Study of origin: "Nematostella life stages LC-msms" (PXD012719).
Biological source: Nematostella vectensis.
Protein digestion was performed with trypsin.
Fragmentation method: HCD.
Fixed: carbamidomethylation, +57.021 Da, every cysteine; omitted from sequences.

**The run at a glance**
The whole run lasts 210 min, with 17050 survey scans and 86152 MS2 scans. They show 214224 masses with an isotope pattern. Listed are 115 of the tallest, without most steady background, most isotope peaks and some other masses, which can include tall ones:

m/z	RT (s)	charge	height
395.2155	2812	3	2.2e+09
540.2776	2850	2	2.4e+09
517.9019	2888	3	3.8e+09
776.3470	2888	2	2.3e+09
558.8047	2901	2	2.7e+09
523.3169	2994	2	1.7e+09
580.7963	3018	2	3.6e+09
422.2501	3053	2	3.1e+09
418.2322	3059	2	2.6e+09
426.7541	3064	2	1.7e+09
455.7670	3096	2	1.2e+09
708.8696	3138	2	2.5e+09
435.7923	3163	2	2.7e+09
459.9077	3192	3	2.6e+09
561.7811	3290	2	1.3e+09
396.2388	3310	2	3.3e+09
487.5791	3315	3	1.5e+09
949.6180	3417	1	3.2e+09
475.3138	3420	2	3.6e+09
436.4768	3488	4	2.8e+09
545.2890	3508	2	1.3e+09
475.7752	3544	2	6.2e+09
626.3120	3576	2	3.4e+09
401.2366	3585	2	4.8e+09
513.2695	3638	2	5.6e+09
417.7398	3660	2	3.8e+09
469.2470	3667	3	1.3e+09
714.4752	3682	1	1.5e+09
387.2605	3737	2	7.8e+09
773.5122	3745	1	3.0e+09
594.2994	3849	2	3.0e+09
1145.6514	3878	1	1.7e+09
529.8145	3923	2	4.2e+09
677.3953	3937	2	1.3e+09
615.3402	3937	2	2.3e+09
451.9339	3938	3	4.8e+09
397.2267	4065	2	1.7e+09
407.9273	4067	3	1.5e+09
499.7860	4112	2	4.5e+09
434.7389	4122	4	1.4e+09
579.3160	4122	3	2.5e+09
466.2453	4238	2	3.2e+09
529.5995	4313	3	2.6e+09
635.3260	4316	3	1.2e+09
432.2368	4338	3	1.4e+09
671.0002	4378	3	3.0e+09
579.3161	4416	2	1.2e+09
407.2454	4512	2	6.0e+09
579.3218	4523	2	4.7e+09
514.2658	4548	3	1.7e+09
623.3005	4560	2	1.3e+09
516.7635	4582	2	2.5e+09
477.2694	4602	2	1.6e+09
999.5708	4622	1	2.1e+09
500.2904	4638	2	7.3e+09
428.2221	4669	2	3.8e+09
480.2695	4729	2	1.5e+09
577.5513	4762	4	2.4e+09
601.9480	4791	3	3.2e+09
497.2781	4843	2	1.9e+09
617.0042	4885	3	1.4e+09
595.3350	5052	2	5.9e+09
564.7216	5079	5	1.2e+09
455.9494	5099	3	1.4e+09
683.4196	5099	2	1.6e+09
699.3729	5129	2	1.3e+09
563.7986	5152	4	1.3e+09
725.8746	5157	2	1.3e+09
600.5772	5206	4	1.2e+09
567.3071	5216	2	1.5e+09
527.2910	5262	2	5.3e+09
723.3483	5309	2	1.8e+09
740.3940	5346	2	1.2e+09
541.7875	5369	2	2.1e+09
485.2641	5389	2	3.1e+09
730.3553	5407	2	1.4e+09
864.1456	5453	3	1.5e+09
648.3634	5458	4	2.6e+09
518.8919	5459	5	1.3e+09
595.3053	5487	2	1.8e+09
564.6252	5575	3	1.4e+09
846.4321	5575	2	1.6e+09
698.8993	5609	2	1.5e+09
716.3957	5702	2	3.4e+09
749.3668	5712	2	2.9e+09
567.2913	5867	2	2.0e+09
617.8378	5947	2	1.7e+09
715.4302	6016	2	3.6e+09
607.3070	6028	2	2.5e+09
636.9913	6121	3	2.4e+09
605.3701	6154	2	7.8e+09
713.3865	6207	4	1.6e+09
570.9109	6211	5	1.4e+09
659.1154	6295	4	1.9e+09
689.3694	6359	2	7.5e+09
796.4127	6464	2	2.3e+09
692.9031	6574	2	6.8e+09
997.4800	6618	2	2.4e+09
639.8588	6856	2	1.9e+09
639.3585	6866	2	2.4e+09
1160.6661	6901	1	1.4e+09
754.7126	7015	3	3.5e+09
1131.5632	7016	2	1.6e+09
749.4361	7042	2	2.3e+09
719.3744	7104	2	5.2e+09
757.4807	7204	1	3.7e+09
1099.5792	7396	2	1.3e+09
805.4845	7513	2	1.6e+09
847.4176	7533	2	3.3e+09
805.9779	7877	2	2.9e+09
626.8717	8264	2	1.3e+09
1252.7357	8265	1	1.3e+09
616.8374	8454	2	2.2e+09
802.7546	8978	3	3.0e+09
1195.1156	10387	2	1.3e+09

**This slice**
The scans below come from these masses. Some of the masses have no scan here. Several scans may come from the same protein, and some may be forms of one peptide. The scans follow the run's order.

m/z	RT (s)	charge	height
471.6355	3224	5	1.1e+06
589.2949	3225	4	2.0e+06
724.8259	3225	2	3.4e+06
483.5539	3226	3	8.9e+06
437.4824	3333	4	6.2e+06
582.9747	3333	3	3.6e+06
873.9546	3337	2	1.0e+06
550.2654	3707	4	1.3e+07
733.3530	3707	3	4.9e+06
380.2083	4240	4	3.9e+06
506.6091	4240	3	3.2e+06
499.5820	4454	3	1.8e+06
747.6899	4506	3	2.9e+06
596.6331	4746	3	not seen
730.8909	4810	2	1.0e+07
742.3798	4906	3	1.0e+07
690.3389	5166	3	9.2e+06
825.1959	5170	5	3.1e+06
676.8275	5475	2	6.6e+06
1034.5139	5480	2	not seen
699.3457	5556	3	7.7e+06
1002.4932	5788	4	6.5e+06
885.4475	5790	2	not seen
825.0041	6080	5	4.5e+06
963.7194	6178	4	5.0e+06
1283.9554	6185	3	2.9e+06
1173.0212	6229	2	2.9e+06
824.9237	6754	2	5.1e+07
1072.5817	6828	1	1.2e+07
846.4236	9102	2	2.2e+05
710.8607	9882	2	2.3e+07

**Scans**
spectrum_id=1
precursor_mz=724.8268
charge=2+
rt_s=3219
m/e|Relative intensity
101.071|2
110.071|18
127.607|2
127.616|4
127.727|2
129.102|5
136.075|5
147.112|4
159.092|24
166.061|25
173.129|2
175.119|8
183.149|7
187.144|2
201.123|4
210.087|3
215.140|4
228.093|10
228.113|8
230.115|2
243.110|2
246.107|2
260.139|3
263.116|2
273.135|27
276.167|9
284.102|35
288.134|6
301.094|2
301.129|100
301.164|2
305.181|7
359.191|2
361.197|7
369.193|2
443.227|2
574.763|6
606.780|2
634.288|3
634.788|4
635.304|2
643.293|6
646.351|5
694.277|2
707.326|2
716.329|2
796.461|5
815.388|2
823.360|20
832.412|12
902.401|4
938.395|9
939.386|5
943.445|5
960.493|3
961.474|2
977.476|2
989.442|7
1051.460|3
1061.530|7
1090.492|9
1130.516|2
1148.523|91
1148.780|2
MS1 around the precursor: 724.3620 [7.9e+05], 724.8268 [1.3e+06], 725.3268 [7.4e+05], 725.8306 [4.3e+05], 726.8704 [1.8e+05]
Matches: {"YHPLDGMTEETR": "very high, 99%"}
From: Three-domain arginine kinase (I0FXI8)
Fragment assignments:
ion	m/z
Imm-H	110.071
Imm-Y	136.075
y(1)	175.119
a(2)	273.135
y(2)	276.167
b(2)	301.129
y(10)++	574.763
y(11)-H2O++	634.288
y(11)-NH3++	634.788
y(5)	635.304
y(11)++	643.293
y(7)	823.360
y(8)	938.395
y(9)	1051.460
y(10)-H2O	1130.516
y(10)	1148.523

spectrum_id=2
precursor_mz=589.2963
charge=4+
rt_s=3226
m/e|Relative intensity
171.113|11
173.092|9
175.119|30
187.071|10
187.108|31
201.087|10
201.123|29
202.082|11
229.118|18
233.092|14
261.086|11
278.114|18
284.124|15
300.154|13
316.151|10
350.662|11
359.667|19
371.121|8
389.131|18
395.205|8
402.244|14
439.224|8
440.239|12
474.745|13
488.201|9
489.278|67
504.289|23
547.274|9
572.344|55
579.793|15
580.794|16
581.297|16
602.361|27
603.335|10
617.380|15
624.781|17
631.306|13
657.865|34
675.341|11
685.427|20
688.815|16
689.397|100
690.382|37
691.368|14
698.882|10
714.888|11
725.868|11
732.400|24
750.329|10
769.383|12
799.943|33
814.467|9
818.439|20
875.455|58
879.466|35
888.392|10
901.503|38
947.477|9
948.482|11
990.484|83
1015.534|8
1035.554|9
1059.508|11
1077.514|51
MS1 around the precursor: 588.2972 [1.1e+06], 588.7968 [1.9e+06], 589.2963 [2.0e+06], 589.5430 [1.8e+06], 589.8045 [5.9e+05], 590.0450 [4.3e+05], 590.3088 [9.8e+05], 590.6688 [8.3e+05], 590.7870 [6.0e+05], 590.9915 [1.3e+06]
Matches: {"GIHGEHSVSTGADAGVFDISNKR": "high, 90%"}
From: Three-domain arginine kinase (I0FXI8)
Fragment assignments:
ion	m/z
b(2)	171.113
y(1)	175.119
b(6)++	316.151
b(7)-H2O++	350.662
b(7)++	359.667
y(7)++	440.239
y(4)	504.289
y(5)	617.380
b(13)++	624.781
y(13)++	675.341
b(15)++	688.815
y(14)++	725.868
y(6)	732.400
y(15)++	769.383
y(7)	879.466
y(9)	1035.554

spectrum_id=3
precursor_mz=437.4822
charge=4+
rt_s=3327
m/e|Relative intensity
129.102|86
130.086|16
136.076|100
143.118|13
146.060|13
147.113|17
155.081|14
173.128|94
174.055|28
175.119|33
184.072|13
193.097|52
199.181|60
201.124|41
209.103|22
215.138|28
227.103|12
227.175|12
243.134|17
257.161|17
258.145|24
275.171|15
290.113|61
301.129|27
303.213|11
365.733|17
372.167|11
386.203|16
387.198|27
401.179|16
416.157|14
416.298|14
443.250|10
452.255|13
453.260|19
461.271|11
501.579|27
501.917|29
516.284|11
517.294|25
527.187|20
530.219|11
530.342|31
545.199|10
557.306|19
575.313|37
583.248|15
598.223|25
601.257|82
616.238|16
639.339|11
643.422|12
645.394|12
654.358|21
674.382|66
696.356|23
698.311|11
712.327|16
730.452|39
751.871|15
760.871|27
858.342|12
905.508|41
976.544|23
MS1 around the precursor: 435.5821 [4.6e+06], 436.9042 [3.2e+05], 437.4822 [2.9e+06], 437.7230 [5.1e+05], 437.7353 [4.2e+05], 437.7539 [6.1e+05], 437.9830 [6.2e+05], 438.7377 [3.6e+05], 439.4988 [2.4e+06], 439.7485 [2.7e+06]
Matches: {"IIEDYHAPYKLEQK": "very high, 99%"}
From: Three-domain arginine kinase (I0FXI8)
Fragment assignments:
ion	m/z
y(1)-H2O	129.102
y(1)-NH3	130.086
Imm-Y	136.076
y(1)	147.113
a(2)	199.181
b(2)	227.175
y(2)-H2O	257.161
y(2)-NH3	258.145
y(2)	275.171
int. YHA	372.167
y(3)-H2O	386.203
int. DYH	416.157
y(7)++	453.260
y(4)	517.294
int. EDYH	545.199
y(9)++	557.306
y(5)	645.394
y(11)++	696.356
y(12)-H2O++	751.871
y(12)++	760.871
y(7)	905.508
y(8)	976.544

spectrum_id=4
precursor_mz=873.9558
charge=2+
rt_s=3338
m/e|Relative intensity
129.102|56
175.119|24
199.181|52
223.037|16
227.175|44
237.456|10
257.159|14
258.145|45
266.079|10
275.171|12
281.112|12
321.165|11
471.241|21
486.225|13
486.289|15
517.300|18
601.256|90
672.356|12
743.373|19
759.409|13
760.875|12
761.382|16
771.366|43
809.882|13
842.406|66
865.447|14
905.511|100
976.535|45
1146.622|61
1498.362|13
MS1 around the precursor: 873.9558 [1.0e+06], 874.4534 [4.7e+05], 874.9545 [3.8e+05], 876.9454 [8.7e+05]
Same neutral mass as scan 3, at another charge and at about the same time. The peaks in common include scan 3's b(2), y(2), y(4), y(7), y(8) and y(12)++.
Matches: {"IIEDYHAPYKLEQK": "very high, 99%"}
From: Three-domain arginine kinase (I0FXI8)
Fragment assignments:
ion	m/z
y(1)-H2O	129.102
a(2)	199.181
b(2)	227.175
y(2)-H2O	257.159
y(2)-NH3	258.145
y(2)	275.171
b(4)	471.241
y(4)	517.300
b(11)++	672.356
a(6)	743.373
int. PYKLEQ	759.409
y(12)++	760.875
y(12)++ iso1	761.382
b(6)	771.366
b(7)	842.406
parent-NH3++	865.447
y(7)	905.511
y(8)	976.535

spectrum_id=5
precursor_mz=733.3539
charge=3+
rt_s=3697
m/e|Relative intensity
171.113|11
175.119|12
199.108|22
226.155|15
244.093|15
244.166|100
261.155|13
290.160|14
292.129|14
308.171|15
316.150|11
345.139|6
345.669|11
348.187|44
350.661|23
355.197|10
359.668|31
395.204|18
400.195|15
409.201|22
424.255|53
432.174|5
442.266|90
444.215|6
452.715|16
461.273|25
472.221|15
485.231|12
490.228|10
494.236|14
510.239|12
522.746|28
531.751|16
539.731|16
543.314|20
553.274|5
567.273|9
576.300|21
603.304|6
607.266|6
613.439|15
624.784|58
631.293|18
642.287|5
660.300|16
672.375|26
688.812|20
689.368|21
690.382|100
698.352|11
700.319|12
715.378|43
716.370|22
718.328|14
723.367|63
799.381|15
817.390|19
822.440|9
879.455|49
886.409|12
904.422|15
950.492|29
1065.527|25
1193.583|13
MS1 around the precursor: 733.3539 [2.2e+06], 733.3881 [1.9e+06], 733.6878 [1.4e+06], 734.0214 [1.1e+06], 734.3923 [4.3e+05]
Compared with scan 2, the neutral mass is about 156.12 Da lighter. Recurring here: that scan's b(2), b(6)++, b(7)++, b(13)++ and b(15)++. Shifted by that mass: scan 2's y(5) to 461.273 (y(4) here), y(9) to 879.455 (y(8) here).
Matches: {"GIHGEHSVSTGADAGVFDISNK": "very high, 99%"}
From: Three-domain arginine kinase (I0FXI8)
Fragment assignments:
ion	m/z
b(2)	171.113
int. GAD	244.093
y(2)	261.155
b(3)-H2O	290.160
b(3)	308.171
b(6)++	316.150
int. TGAD	345.139
y(3)	348.187
b(7)-H2O++	350.661
b(7)++	359.668
b(8)-H2O++	400.195
b(8)++	409.201
b(9)++	452.715
y(4)	461.273
b(5)	494.236
b(11)-H2O++	522.746
b(11)++	531.751
b(12)++	567.273
y(5)	576.300
b(13)++	624.784
b(6)	631.293
b(14)++	660.300
b(15)++	688.812
b(7)-H2O	700.319
b(7)	718.328
y(6)	723.367
b(8)-H2O	799.381
b(8)	817.390
y(7)	822.440
y(8)	879.455
b(9)-H2O	886.409
b(9)	904.422
y(9)	950.492
y(10)	1065.527
y(12)	1193.583

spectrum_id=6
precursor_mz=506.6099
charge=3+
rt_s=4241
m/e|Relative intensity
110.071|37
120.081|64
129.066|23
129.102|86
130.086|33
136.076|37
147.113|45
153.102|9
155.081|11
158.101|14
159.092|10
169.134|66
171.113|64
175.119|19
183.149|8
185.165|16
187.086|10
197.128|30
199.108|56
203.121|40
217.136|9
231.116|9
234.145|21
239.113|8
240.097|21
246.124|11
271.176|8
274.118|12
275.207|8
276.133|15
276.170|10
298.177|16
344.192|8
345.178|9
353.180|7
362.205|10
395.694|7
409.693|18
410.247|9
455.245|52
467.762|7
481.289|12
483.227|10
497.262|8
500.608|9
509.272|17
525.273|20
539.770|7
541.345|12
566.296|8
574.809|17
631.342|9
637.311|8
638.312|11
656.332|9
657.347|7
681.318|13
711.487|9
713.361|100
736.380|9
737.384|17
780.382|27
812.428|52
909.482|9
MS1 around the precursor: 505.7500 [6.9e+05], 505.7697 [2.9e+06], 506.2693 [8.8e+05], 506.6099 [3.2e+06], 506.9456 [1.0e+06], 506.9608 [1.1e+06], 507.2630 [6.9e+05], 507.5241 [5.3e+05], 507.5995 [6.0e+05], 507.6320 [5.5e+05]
Matches: {"QQLVDDHFLFKK": "very high, 99%"}
From: Three-domain arginine kinase (I0FXI8)
Fragment assignments:
ion	m/z
Imm-H	110.071
Imm-F	120.081
y(1)-H2O	129.102
y(1)-NH3	130.086
y(1)	147.113
b(2)-H2O	239.113
b(2)-NH3	240.097
y(2)	275.207
b(3)-NH3	353.180
b(7)-H2O++	409.693
y(6)++	410.247
y(7)++	467.762
b(8)-H2O++	483.227
parent-H2O+++	500.608
y(8)++	525.273
b(9)-H2O++	539.770
b(5)-H2O	566.296
y(9)++	574.809
b(6)-H2O	681.318

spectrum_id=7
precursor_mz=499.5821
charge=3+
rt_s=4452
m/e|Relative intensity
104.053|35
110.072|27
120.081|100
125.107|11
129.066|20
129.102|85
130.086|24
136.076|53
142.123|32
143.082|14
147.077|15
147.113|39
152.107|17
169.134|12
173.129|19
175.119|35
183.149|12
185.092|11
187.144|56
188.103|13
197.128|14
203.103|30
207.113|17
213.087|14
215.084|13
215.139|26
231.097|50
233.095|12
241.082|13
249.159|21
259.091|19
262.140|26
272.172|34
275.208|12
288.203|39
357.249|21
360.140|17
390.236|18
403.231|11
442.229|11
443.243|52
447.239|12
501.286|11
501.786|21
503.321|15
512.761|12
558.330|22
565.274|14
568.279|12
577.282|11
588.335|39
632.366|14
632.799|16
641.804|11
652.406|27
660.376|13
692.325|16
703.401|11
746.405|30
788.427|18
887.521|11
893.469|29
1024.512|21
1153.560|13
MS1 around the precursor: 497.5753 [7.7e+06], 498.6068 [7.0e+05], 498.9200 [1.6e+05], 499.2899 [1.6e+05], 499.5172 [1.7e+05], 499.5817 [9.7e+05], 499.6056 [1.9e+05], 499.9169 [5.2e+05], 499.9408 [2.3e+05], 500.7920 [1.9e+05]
Matches: {"LTEEMFNELKDK": "very high, 99%"}
From: Three-domain arginine kinase (I0FXI8)
Fragment assignments:
ion	m/z
Imm-M	104.053
Imm-F	120.081
y(1)-H2O	129.102
y(1)-NH3	130.086
y(1)	147.113
a(2)	187.144
b(2)-H2O	197.128
b(2)	215.139
y(2)	262.140
int. TEE	360.140
y(3)	390.236
y(7)++	447.239
y(4)	503.321
y(8)++	512.761
y(9)-H2O++	568.279
y(9)++	577.282
y(5)	632.366
y(10)-H2O++	632.799
y(10)++	641.804
y(11)++	692.325
y(6)	746.405
y(7)	893.469
y(8)	1024.512
y(9)	1153.560

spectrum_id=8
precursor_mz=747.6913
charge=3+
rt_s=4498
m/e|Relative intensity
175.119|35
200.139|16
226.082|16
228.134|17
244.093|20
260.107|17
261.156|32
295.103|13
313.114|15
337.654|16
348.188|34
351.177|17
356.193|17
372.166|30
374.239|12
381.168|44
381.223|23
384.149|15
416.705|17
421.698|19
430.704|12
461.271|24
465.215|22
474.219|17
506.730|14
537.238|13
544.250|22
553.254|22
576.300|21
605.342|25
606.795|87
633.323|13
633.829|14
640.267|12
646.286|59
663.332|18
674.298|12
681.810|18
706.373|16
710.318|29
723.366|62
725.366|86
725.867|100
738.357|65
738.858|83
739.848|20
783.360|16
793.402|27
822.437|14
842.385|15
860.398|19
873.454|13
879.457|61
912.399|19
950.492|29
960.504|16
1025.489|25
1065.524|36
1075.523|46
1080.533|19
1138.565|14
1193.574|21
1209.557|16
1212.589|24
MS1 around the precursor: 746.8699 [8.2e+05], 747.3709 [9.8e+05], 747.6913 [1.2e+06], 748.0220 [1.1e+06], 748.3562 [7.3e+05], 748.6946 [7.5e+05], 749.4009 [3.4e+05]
Against scan 5, this peptide measures about 43.01 Da heavier. The peaks in common include scan 5's y(4), y(5), y(6), y(7), y(8), y(9), y(10) and y(12). Shifted by that mass, divided by the ion's charge: that scan's b(3) to 351.177, b(5) to 537.238, b(6) to 674.298, b(6)++ to 337.654, b(7)++ to 381.168.
Matches: {"[+43.0058]-GIHGEHSVSTGADAGVFDISNK": "moderate, 80%"}
From: Three-domain arginine kinase (I0FXI8), if the peptide is right
Fragment assignments:
ion	m/z
int. AGV	228.134
int. GAD	244.093
y(2)	261.156
b(6)++	337.654
y(3)	348.188
b(3)	351.177
b(7)-H2O++	372.166
b(7)++	381.168
b(8)-H2O++	421.698
b(8)++	430.704
y(4)	461.271
b(9)-H2O++	465.215
b(9)++	474.219
b(5)	537.238
b(11)-H2O++	544.250
b(11)++	553.254
y(5)	576.300
b(13)++	646.286
b(6)	674.298
b(14)++	681.810
b(15)++	710.318
y(6)	723.366
y(7)	822.437
b(8)-H2O	842.385
b(8)	860.398
y(8)	879.457
y(9)	950.492
y(10)	1065.524
y(12)	1193.574

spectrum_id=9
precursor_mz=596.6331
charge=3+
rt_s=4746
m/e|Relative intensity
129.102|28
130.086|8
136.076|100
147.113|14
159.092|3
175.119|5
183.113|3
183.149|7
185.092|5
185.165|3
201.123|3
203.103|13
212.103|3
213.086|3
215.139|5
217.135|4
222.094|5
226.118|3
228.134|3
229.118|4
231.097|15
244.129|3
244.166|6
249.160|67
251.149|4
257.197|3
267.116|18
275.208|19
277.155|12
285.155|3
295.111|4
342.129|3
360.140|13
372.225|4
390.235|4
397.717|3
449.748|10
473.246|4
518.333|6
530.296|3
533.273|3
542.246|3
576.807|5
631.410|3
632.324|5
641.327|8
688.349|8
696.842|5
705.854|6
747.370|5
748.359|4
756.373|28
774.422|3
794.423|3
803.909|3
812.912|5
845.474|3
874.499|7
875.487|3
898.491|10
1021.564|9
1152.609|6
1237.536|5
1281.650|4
Matches: {"YLTEEMFNELKDKK": "very high, 99%"}
From: Three-domain arginine kinase (I0FXI8)
Fragment assignments:
ion	m/z
y(1)-H2O	129.102
y(1)-NH3	130.086
Imm-Y	136.076
y(1)	147.113
int. TE-CO	203.103
int. TE-H2O	213.086
int. LT	215.139
int. TE	231.097
int. KD	244.129
a(2)	249.160
y(2)-H2O	257.197
y(2)	275.208
b(2)	277.155
int. TEE-H2O	342.129
int. TEE	360.140
y(3)-H2O	372.225
y(3)	390.235
y(4)	518.333
y(9)++	576.807
y(5)	631.410
y(10)-H2O++	632.324
y(10)++	641.327
y(11)-H2O++	696.842
y(11)++	705.854
y(12)-H2O++	747.370
y(12)++	756.373
y(13)-H2O++	803.909
y(13)++	812.912
y(7)	874.499
y(8)	1021.564
y(9)	1152.609
y(10)	1281.650

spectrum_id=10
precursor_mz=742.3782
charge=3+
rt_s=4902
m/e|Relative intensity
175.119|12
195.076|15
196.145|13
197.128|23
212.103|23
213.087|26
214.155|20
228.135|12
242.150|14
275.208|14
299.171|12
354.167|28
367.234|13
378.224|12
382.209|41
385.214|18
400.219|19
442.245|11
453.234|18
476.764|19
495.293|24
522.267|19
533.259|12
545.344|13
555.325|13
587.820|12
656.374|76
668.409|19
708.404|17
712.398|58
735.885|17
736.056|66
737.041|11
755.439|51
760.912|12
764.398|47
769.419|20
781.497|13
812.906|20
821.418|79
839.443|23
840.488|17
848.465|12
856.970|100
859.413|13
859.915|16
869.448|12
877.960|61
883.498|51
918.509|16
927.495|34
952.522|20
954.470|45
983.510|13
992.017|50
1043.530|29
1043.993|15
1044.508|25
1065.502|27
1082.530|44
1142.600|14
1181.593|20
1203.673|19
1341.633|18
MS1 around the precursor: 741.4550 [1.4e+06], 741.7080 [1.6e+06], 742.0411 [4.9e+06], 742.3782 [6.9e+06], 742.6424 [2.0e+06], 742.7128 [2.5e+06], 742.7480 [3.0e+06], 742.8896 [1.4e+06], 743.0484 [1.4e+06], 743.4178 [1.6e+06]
Matches: {"RLGLSEVQCVQDMYNGVKK with an M+1 precursor": "very high, 99%"}
From: Three-domain arginine kinase (I0FXI8)
Fragment assignments:
ion	m/z
y(2)	275.208
b(7)++	378.224
b(9)++	522.267
y(9)-NH3++	533.259
y(5)	545.344
b(6)	656.374
y(6)	708.404
b(7)	755.439
y(7)	839.443
b(8)	883.498
y(8)	954.470
b(9)	1043.530
y(9)-NH3	1065.502
y(9)	1082.530
b(10)	1142.600
y(10)	1181.593
y(11)	1341.633

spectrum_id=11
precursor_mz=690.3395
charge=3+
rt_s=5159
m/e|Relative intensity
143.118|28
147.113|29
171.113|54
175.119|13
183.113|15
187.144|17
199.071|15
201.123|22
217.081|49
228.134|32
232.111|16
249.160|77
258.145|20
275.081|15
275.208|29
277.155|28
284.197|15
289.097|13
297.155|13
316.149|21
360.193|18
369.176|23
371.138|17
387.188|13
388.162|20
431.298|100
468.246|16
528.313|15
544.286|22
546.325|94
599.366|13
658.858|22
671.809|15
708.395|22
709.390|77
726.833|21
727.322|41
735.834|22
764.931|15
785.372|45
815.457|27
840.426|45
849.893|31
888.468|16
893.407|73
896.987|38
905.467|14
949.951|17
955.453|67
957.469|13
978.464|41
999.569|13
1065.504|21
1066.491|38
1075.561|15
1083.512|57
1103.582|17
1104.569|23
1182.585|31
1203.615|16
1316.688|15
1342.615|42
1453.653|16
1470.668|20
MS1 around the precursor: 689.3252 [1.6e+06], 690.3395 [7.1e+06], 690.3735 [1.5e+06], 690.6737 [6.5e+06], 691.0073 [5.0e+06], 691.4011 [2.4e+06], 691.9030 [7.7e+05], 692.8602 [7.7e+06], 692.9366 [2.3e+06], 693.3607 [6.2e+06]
Matches: {"LGLSEVQCVQDMYN[+0.9840]GVKK": "very high, 99%"}
From: Three-domain arginine kinase (I0FXI8)
Fragment assignments:
ion	m/z
a(2)	143.118
y(1)	147.113
b(2)	171.113
int. LS-H2O	183.113
int. SE-H2O	199.071
int. LS	201.123
int. SE	217.081
int. VQ	228.134
int. GLS	258.145
y(2)	275.208
b(3)	284.197
int. QC	289.097
int. SEV	316.149
int. GLSE	387.188
int. VQC	388.162
y(4)	431.298
y(5)	546.325
y(11)++	671.809
y(6)	709.390
y(12)-H2O++	726.833
y(12)-NH3++	727.322
y(12)++	735.834
y(13)++	785.372
y(7)	840.426
y(14)++	849.893
y(15)++	893.407
y(16)++	949.951
y(8)	955.453
y(17)++	978.464
y(9)-H2O	1065.504
y(9)-NH3	1066.491
y(9)	1083.512
y(10)	1182.585
y(11)	1342.615
y(12)-NH3	1453.653
y(12)	1470.668

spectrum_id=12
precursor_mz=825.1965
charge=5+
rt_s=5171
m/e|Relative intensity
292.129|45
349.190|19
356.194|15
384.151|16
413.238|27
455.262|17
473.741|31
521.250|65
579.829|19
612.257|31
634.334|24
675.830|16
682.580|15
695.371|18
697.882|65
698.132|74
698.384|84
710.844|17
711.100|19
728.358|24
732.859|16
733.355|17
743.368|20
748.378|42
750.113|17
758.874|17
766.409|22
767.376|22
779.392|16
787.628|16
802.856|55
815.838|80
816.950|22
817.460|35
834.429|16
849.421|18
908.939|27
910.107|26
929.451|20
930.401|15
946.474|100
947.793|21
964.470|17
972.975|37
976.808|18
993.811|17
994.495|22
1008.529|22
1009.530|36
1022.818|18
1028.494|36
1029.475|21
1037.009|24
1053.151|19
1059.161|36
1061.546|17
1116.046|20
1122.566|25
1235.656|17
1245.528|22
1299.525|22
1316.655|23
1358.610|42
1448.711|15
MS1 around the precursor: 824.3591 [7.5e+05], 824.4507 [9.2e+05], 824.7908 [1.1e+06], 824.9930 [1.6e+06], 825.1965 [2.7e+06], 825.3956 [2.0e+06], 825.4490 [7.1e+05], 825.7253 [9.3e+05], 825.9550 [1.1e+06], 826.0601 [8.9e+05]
Matches: {"RLCTAVNEIDKQLGFQHTEEHGYLSSCPTNLGTGMR with an M+2 precursor": "low, 55%"}
From: Three-domain arginine kinase (I0FXI8), if the peptide is right
Fragment assignments:
ion	m/z
y(9)++	473.741
y(5)	521.250
y(6)	634.334
y(7)	748.378
y(8)	849.421
y(9)-NH3	929.451
y(9)	946.474

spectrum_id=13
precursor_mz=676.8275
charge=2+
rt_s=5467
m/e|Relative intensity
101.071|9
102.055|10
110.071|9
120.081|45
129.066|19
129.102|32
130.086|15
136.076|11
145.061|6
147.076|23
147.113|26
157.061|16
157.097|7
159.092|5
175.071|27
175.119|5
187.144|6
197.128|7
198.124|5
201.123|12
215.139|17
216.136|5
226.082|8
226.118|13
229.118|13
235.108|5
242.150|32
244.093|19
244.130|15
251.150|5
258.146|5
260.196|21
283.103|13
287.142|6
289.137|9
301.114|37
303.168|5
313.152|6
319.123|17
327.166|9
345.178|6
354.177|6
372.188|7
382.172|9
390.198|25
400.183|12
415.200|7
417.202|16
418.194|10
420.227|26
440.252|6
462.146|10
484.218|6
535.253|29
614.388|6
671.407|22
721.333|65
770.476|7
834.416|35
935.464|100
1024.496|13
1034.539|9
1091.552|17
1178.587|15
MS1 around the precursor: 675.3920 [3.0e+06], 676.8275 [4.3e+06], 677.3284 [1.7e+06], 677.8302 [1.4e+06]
Matches: {"SSSGVTLWDCIK": "very high, 99%"}
From: Three-domain arginine kinase (I0FXI8)
Fragment assignments:
ion	m/z
y(1)-H2O	129.102
y(1)-NH3	130.086
int. SG	145.061
a(2)	147.076
y(1)	147.113
b(2)-H2O	157.061
int. GV	157.097
Imm-W	159.092
b(2)	175.071
int. TL-CO	187.144
int. TL-H2O	197.128
int. VT	201.123
int. TL	215.139
int. SGV-H2O	226.118
b(3)-H2O	244.093
int. SGV	244.130
int. GVT	258.146
y(2)	260.196
b(4)-H2O	301.114
b(4)	319.123
int. SGVT	345.178
a(5)	390.198
b(5)-H2O	400.183
int. LWD	415.200
b(5)	418.194
y(3)	420.227
int. WDC	462.146
y(4)	535.253
y(5)	721.333
y(6)	834.416
y(7)	935.464
y(8)	1034.539
y(9)	1091.552
y(10)	1178.587

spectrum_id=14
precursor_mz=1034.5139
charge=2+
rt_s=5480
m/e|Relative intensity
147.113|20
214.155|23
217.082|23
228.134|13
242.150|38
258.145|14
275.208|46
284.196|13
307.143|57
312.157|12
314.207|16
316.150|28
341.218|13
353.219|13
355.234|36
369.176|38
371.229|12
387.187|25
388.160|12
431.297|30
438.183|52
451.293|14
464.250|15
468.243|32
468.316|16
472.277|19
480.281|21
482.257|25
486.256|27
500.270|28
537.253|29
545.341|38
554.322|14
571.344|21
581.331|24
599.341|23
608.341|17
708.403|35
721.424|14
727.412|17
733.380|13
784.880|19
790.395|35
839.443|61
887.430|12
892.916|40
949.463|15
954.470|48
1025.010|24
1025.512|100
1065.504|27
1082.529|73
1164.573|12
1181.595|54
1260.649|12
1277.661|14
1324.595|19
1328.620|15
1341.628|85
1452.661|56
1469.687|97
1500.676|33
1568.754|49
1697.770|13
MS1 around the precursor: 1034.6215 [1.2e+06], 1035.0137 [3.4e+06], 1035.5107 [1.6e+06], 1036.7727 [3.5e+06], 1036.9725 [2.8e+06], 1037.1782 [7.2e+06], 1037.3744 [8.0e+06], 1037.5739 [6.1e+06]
Against scan 11, the neutral mass is about 0.98 Da lighter. Recurring here: scan 11's b(3), y(1), y(2) and y(4). Moved by the same mass: that scan's y(5) to 545.341, y(6) to 708.403, y(7) to 839.443, y(8) to 954.470, y(9) to 1082.529.
Matches: {"LGLSEVQCVQDMYNGVKK": "very high, 99%"}
From: Three-domain arginine kinase (I0FXI8)
Fragment assignments:
ion	m/z
y(1)	147.113
int. SE	217.082
int. VQ	228.134
int. GLS	258.145
y(2)	275.208
b(3)	284.196
int. SEV	316.150
b(4)-H2O	353.219
b(4)	371.229
int. GLSE	387.187
y(4)	431.297
a(5)	472.277
b(5)-H2O	482.257
b(5)	500.270
y(5)	545.341
a(6)	571.344
b(6)-H2O	581.331
b(6)	599.341
y(6)	708.403
y(13)++	784.880
y(7)	839.443
b(8)	887.430
y(15)++	892.916
y(16)++	949.463
y(8)	954.470
parent-H2O++	1025.512
y(9)-NH3	1065.504
y(9)	1082.529
y(10)-NH3	1164.573
y(10)	1181.595
y(11)-NH3	1324.595
y(11)	1341.628
y(12)-NH3	1452.661
y(12)	1469.687
y(13)	1568.754

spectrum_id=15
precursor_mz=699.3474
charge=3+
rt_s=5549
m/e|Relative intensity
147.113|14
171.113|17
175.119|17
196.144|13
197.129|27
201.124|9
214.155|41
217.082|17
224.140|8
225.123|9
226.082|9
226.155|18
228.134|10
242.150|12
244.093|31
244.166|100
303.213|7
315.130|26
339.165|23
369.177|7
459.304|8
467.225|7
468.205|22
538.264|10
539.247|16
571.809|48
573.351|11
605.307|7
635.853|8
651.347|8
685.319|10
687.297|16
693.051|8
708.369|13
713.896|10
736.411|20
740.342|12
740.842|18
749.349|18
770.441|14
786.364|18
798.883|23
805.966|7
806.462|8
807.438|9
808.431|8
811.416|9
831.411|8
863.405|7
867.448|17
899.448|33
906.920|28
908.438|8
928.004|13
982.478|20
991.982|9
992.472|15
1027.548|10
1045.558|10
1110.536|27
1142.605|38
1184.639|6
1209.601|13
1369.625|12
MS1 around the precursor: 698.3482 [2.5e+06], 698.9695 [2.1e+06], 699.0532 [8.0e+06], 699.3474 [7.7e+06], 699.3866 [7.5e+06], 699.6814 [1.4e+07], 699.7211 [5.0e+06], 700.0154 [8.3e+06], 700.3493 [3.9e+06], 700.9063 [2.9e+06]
Matches: none found

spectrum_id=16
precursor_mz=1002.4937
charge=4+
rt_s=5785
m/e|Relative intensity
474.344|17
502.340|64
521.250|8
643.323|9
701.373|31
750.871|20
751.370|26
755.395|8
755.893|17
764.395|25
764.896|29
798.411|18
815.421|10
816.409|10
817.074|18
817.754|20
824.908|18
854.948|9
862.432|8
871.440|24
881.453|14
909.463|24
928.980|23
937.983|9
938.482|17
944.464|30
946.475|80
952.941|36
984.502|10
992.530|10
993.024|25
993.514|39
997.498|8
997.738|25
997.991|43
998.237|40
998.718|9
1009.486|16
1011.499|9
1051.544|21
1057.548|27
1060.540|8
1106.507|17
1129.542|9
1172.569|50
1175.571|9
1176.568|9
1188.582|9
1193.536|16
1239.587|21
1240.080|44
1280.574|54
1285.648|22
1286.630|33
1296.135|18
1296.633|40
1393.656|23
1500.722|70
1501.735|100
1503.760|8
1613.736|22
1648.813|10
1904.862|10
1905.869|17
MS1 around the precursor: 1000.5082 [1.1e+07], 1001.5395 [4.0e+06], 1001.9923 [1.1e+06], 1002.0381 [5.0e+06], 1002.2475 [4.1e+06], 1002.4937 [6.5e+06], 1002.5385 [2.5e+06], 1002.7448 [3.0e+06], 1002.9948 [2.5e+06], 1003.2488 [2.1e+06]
Matches: {"RLCTAVNELDNKLGFQQLPGHGYLSSCPTNLGTGMR with an M+2 precursor": "moderate, 70%", "RLCTAVNELDNKLGFQ[+0.9840]QLPGHGYLSSCPTNLGTGMR with an M+1 precursor": "very low, 10%", "RLCTAVNELDNKLGFQQ[+0.9840]LPGHGYLSSCPTNLGTGMR with an M+1 precursor": "very low, 10%", "RLCTAVNELDN[+0.9840]KLGFQQLPGHGYLSSCPTNLGTGMR with an M+1 precursor": "very low, 5%"}
From: Three-domain arginine kinase (I0FXI8)
Fragment assignments (first sequence):
ion	m/z
y(5)	521.250
b(6)	701.373
b(13)-H2O++	755.395
b(13)-NH3++	755.893
b(13)++	764.395
b(13)++ iso1	764.896
b(7)	815.421
b(22)+++	817.074
b(23)+++	871.440
b(8)	944.464
y(9)	946.475
y(18)++	952.941
parent-H2O++++	997.498
parent-NH3++++	997.738
parent-NH3++++ iso1	997.991
parent-NH3++++ iso2	998.237
y(19)++	1009.486
b(9)	1057.548
y(10)	1106.507
b(10)	1172.569
y(11)	1193.536
y(23)++	1239.587
y(23)++ iso1	1240.080
y(12)	1280.574
b(11)	1286.630
y(24)++	1296.135
y(24)++ iso1	1296.633
y(13)	1393.656
y(15)	1613.736
y(18)	1904.862
y(18) iso1	1905.869

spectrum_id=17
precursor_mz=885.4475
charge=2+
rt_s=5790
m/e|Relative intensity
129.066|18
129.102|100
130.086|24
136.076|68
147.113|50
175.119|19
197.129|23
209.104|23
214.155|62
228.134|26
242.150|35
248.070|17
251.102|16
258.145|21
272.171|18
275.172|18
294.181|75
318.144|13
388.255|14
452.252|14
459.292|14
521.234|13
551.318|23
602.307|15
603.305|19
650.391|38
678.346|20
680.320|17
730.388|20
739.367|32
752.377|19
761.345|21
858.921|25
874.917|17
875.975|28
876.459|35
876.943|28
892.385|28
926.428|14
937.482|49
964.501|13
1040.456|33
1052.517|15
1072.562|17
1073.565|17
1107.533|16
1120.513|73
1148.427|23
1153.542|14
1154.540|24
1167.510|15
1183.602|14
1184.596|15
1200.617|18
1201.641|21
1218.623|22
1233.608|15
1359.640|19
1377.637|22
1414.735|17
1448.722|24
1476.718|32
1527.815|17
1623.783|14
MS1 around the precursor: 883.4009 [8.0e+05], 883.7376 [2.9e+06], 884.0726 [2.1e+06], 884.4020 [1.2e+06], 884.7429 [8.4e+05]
Matches: {"RIISMEMGSDIGSVFK": "high, 85%"}
From: Three-domain arginine kinase (I0FXI8)
Fragment assignments:
ion	m/z
y(1)-H2O	129.102
y(1)-NH3	130.086
y(1)	147.113
int. IGS	258.145
y(2)	294.181
y(6)	650.391
b(13)-H2O++	680.320
b(6)	730.388
parent-NH3++	876.943
b(10)	1120.513
b(11)	1233.608
b(13)-H2O	1359.640
b(13)	1377.637
a(14)	1448.722
b(14)	1476.718
b(15)	1623.783

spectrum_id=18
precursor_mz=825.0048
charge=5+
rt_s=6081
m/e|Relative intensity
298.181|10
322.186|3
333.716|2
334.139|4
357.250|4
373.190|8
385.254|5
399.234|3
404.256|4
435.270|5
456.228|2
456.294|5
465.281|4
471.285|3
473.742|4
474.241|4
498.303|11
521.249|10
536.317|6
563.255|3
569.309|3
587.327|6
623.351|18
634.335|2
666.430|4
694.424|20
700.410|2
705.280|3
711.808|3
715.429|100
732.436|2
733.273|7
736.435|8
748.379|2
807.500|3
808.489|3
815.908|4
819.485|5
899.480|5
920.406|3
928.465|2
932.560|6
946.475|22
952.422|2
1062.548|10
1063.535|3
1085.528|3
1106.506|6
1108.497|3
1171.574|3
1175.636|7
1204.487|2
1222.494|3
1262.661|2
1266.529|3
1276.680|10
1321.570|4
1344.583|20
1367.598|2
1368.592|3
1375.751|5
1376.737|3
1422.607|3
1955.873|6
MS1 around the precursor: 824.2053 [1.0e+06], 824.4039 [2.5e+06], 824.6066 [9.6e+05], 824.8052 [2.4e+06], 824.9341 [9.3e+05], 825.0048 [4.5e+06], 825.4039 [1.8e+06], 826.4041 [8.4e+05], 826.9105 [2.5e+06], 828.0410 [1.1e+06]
Matches: {"RLCTAVNEIDKQLGFQHTEEHGYLSSCPTNLGTGMR with an M+1 precursor": "low, 50%", "RLCTAVN[+0.9840]EIDKQLGFQHTEEHGYLSSCPTNLGTGMR": "very low, 5%"}
From: Three-domain arginine kinase (I0FXI8), if the peptide is right
Fragment assignments (first sequence):
ion	m/z
y(9)++	473.742
y(9)++ iso1	474.241
y(5)	521.249
y(6)	634.335
y(7)	748.379
y(9)-H2O	928.465
y(9)	946.475
y(10)	1106.506

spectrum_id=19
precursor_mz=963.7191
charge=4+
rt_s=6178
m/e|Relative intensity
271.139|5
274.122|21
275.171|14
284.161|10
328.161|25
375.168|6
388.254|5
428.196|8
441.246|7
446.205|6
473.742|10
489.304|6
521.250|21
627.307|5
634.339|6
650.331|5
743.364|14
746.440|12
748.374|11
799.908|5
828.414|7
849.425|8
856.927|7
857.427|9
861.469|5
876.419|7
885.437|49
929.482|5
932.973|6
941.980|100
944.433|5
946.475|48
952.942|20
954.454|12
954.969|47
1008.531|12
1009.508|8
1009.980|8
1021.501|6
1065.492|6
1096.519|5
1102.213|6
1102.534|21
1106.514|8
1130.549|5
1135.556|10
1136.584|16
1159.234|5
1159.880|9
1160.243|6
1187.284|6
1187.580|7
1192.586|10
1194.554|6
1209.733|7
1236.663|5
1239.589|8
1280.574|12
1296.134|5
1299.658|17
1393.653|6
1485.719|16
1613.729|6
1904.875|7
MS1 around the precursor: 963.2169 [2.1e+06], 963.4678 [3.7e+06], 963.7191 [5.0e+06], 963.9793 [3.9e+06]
Matches: {"LCTAVNELDNKLGFQQLPGHGYLSSCPTNLGTGMR with an M+3 precursor": "moderate, 70%", "LCTAVN[+0.9840]ELDNKLGFQQLPGHGYLSSCPTNLGTGMR with an M+2 precursor": "very low, 10%", "LCTAVNELDN[+0.9840]KLGFQQLPGHGYLSSCPTNLGTGMR with an M+2 precursor": "very low, 5%"}
From: Three-domain arginine kinase (I0FXI8)
Fragment assignments (first sequence):
ion	m/z
b(2)	274.122
b(3)	375.168
b(4)-H2O	428.196
b(4)	446.205
y(9)++	473.742
y(5)	521.250
y(6)	634.339
y(7)	748.374
y(8)	849.425
y(18)-NH3++	944.433
y(9)	946.475
y(18)++	952.942
y(30)+++	1102.213
y(10)	1106.514
y(33)+++	1192.586
y(23)++	1239.589
y(12)	1280.574
y(24)++	1296.134
y(13)	1393.653
y(15)	1613.729
y(18)	1904.875

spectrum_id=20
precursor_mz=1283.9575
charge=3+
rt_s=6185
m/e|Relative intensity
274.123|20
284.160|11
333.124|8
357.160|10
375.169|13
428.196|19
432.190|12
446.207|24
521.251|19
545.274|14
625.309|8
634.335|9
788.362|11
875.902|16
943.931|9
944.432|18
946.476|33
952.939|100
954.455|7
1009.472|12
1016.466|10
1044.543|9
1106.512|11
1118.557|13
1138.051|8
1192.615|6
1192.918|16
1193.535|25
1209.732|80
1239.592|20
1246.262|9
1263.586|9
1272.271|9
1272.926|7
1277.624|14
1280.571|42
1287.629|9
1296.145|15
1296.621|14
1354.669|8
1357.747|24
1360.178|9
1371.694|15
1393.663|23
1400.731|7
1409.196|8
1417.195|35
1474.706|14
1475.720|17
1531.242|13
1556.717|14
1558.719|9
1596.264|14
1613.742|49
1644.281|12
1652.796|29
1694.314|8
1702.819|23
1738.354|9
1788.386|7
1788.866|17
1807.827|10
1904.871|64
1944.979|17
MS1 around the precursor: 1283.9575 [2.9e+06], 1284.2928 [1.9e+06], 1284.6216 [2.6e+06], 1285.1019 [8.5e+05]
Matches: {"LCTAVNELDNKLGFQQLPGHGYLSSCPTNLGTGMR with an M+1 precursor": "very high, 99%"}
From: Three-domain arginine kinase (I0FXI8)
Fragment assignments:
ion	m/z
b(2)	274.123
int. CTA	333.124
b(3)-H2O	357.160
b(3)	375.169
b(4)-H2O	428.196
int. CTAV	432.190
b(4)	446.207
y(5)	521.251
b(5)	545.274
int. PGHGYL	625.309
y(6)	634.335
b(7)	788.362
y(16)++	875.902
y(18)-H2O++	943.931
y(18)-NH3++	944.432
y(9)	946.476
y(18)++	952.939
y(19)++	1009.472
b(9)	1016.466
y(10)	1106.512
b(20)++	1118.557
b(21)-H2O++	1138.051
y(11)	1193.535
y(23)++	1239.592
parent-H2O+++	1277.624
y(12)	1280.571
y(24)-NH3++	1287.629
y(24)++	1296.145
b(12)-NH3	1354.669
y(25)++	1360.178
b(12)	1371.694
y(13)	1393.663
y(26)++	1417.195
y(27)++	1474.706
y(28)++	1531.242
y(14)	1556.717
y(15)	1613.742
y(30)-NH3++	1644.281
y(30)++	1652.796
y(33)++	1788.386
y(17)	1807.827
y(18)	1904.871
b(17)	1944.979

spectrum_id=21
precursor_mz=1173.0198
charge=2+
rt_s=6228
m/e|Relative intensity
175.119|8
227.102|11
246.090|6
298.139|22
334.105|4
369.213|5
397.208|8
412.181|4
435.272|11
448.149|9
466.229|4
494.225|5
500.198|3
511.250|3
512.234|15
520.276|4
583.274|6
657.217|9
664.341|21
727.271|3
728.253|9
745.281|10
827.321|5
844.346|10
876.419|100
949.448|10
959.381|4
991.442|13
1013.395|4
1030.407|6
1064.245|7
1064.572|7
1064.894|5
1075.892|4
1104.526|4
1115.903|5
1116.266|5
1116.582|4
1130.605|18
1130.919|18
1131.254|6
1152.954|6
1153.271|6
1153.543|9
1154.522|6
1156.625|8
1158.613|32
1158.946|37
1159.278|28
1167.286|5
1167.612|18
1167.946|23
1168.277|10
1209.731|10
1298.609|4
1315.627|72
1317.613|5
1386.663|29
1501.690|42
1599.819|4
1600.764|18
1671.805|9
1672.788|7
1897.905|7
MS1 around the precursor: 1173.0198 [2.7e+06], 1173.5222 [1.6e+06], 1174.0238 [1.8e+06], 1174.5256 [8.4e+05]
Matches: {"SDMNPEAVDAPNLDPDNDFIR": "very high, 99%"}
From: Three-domain arginine kinase (I0FXI8)
Fragment assignments:
ion	m/z
y(1)	175.119
int. PE	227.102
int. MN	246.090
int. PEA	298.139
b(3)	334.105
int. PEAV	397.208
int. NPEA	412.181
y(3)	435.272
b(4)	448.149
int. PEAVD	512.234
int. PEAVDA	583.274
b(6)-NH3	657.217
y(5)	664.341
b(7)-H2O	727.271
b(7)-NH3	728.253
b(7)	745.281
b(8)-NH3	827.321
b(8)	844.346
y(7)	876.419
y(17)++	949.448
b(9)	959.381
y(8)	991.442
b(10)-NH3	1013.395
b(10)	1030.407
y(9)	1104.526
y(11)-NH3	1298.609
y(11)	1315.627
y(12)	1386.663
y(13)	1501.690
y(14)	1600.764
y(15)	1671.805
y(17)	1897.905

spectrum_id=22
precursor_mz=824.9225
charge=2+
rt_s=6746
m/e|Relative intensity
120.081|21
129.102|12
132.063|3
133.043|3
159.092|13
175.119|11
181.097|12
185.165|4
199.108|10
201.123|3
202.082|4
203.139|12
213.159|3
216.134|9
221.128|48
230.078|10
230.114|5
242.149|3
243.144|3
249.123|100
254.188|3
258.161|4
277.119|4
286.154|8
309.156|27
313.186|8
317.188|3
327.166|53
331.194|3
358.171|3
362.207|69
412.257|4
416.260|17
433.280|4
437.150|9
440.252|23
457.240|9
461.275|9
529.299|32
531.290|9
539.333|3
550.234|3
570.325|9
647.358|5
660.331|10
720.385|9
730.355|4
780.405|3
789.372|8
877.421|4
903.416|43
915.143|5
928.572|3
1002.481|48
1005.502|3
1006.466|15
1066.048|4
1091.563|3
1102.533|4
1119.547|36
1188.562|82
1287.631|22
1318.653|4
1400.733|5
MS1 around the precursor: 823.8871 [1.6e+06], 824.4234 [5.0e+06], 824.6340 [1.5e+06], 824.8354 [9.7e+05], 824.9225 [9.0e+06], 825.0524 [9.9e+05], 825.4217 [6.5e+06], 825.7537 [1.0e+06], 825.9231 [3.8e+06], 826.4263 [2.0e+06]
Matches: {"TFLVWVNEEDQLR": "very high, 99%"}
From: Three-domain arginine kinase (I0FXI8)
Fragment assignments:
ion	m/z
Imm-F	120.081
Imm-W	159.092
y(1)	175.119
int. LV-CO	185.165
int. LV	213.159
a(2)	221.128
int. QL	242.149
b(2)	249.123
int. VW-CO	258.161
int. VW	286.154
b(3)	362.207
y(3)	416.260
a(4)	433.280
b(4)	461.275
y(4)	531.290
b(5)	647.358
y(5)	660.331
y(6)	789.372
y(7)	903.416
y(8)	1002.481
y(9)	1188.562
y(10)	1287.631

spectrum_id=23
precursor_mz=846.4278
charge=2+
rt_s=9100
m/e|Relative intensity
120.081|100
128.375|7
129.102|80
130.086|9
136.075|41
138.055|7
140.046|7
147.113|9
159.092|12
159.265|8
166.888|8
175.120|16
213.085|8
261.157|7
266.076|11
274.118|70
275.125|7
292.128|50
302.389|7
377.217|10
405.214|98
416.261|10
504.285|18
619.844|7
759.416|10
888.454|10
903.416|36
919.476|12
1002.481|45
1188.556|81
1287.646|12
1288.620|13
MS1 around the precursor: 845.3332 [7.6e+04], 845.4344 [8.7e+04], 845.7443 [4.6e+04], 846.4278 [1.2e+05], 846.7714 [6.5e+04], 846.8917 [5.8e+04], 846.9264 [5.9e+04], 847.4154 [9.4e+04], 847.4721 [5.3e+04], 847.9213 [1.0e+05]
Relative to scan 22, this peptide measures about 43.01 Da heavier. The peaks in common include scan 22's y(1), y(3), y(7), y(8), y(9) and y(10). Shifted by that mass: scan 22's b(2) to 292.128, b(3) to 405.214, b(4) to 504.285.
Matches: {"[+43.0058]-TFLVWVNEEDQLR": "high, 85%"}
From: Three-domain arginine kinase (I0FXI8)
Fragment assignments:
ion	m/z
Imm-F	120.081
Imm-W	159.092
y(1)	175.120
int. FL	261.157
b(2)-H2O	274.118
b(2)	292.128
a(3)	377.217
b(3)	405.214
y(3)	416.261
b(4)	504.285
y(7)	903.416
y(8)	1002.481
y(9)	1188.556
y(10)	1287.646

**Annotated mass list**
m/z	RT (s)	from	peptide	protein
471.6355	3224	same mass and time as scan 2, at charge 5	GIHGEHSVSTGADAGVFDISNKR	Three-domain arginine kinase (I0FXI8)
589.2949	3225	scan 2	GIHGEHSVSTGADAGVFDISNKR	Three-domain arginine kinase (I0FXI8)
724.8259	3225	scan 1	YHPLDGMTEETR	Three-domain arginine kinase (I0FXI8)
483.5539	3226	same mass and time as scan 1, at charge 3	YHPLDGMTEETR	Three-domain arginine kinase (I0FXI8)
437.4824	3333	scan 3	IIEDYHAPYKLEQK	Three-domain arginine kinase (I0FXI8)
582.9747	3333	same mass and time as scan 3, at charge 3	IIEDYHAPYKLEQK	Three-domain arginine kinase (I0FXI8)
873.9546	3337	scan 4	IIEDYHAPYKLEQK	Three-domain arginine kinase (I0FXI8)
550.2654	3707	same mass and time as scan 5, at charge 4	GIHGEHSVSTGADAGVFDISNK	Three-domain arginine kinase (I0FXI8)
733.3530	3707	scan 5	GIHGEHSVSTGADAGVFDISNK	Three-domain arginine kinase (I0FXI8)
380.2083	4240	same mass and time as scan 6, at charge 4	QQLVDDHFLFKK	Three-domain arginine kinase (I0FXI8)
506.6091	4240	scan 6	QQLVDDHFLFKK	Three-domain arginine kinase (I0FXI8)
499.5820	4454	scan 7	LTEEMFNELKDK	Three-domain arginine kinase (I0FXI8)
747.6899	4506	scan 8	[+43.0058]-GIHGEHSVSTGADAGVFDISNK (uncertain)	Three-domain arginine kinase (I0FXI8), if the peptide is right
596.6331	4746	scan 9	YLTEEMFNELKDKK	Three-domain arginine kinase (I0FXI8)
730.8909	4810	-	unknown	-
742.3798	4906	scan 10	RLGLSEVQCVQDMYNGVKK with an M+1 precursor	Three-domain arginine kinase (I0FXI8)
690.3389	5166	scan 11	LGLSEVQCVQDMYN[+0.9840]GVKK	Three-domain arginine kinase (I0FXI8)
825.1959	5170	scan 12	RLCTAVNEIDKQLGFQHTEEHGYLSSCPTNLGTGMR with an M+2 precursor (uncertain)	Three-domain arginine kinase (I0FXI8), if the peptide is right
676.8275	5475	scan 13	SSSGVTLWDCIK	Three-domain arginine kinase (I0FXI8)
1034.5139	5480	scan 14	LGLSEVQCVQDMYNGVKK	Three-domain arginine kinase (I0FXI8)
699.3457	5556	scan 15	unknown	-
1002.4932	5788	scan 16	RLCTAVNELDNKLGFQQLPGHGYLSSCPTNLGTGMR with an M+2 precursor (uncertain)	Three-domain arginine kinase (I0FXI8)
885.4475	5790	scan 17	RIISMEMGSDIGSVFK	Three-domain arginine kinase (I0FXI8)
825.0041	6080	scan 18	RLCTAVNEIDKQLGFQHTEEHGYLSSCPTNLGTGMR with an M+1 precursor (uncertain)	Three-domain arginine kinase (I0FXI8), if the peptide is right
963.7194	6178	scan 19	LCTAVNELDNKLGFQQLPGHGYLSSCPTNLGTGMR with an M+3 precursor (uncertain)	Three-domain arginine kinase (I0FXI8)
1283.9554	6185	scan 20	LCTAVNELDNKLGFQQLPGHGYLSSCPTNLGTGMR with an M+1 precursor	Three-domain arginine kinase (I0FXI8)
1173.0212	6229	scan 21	SDMNPEAVDAPNLDPDNDFIR	Three-domain arginine kinase (I0FXI8)
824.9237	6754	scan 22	TFLVWVNEEDQLR	Three-domain arginine kinase (I0FXI8)
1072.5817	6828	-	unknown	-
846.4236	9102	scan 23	[+43.0058]-TFLVWVNEEDQLR	Three-domain arginine kinase (I0FXI8)
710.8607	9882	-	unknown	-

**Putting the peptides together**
- Scans 1, 2, 3, 4, 5, 6, 7, 9, 10, 11, 13, 14, 16, 17, 19, 20, 21, 22 and 23: 15 peptides of Three-domain arginine kinase (I0FXI8). These scans cover residues 64-75, 121-141, 199-210, 237-249, 265-300, 329-370, 402-415, 457-470, 539-550 and 601-616 of its 1081 residues. Scans 8, 12 and 18 may belong here too.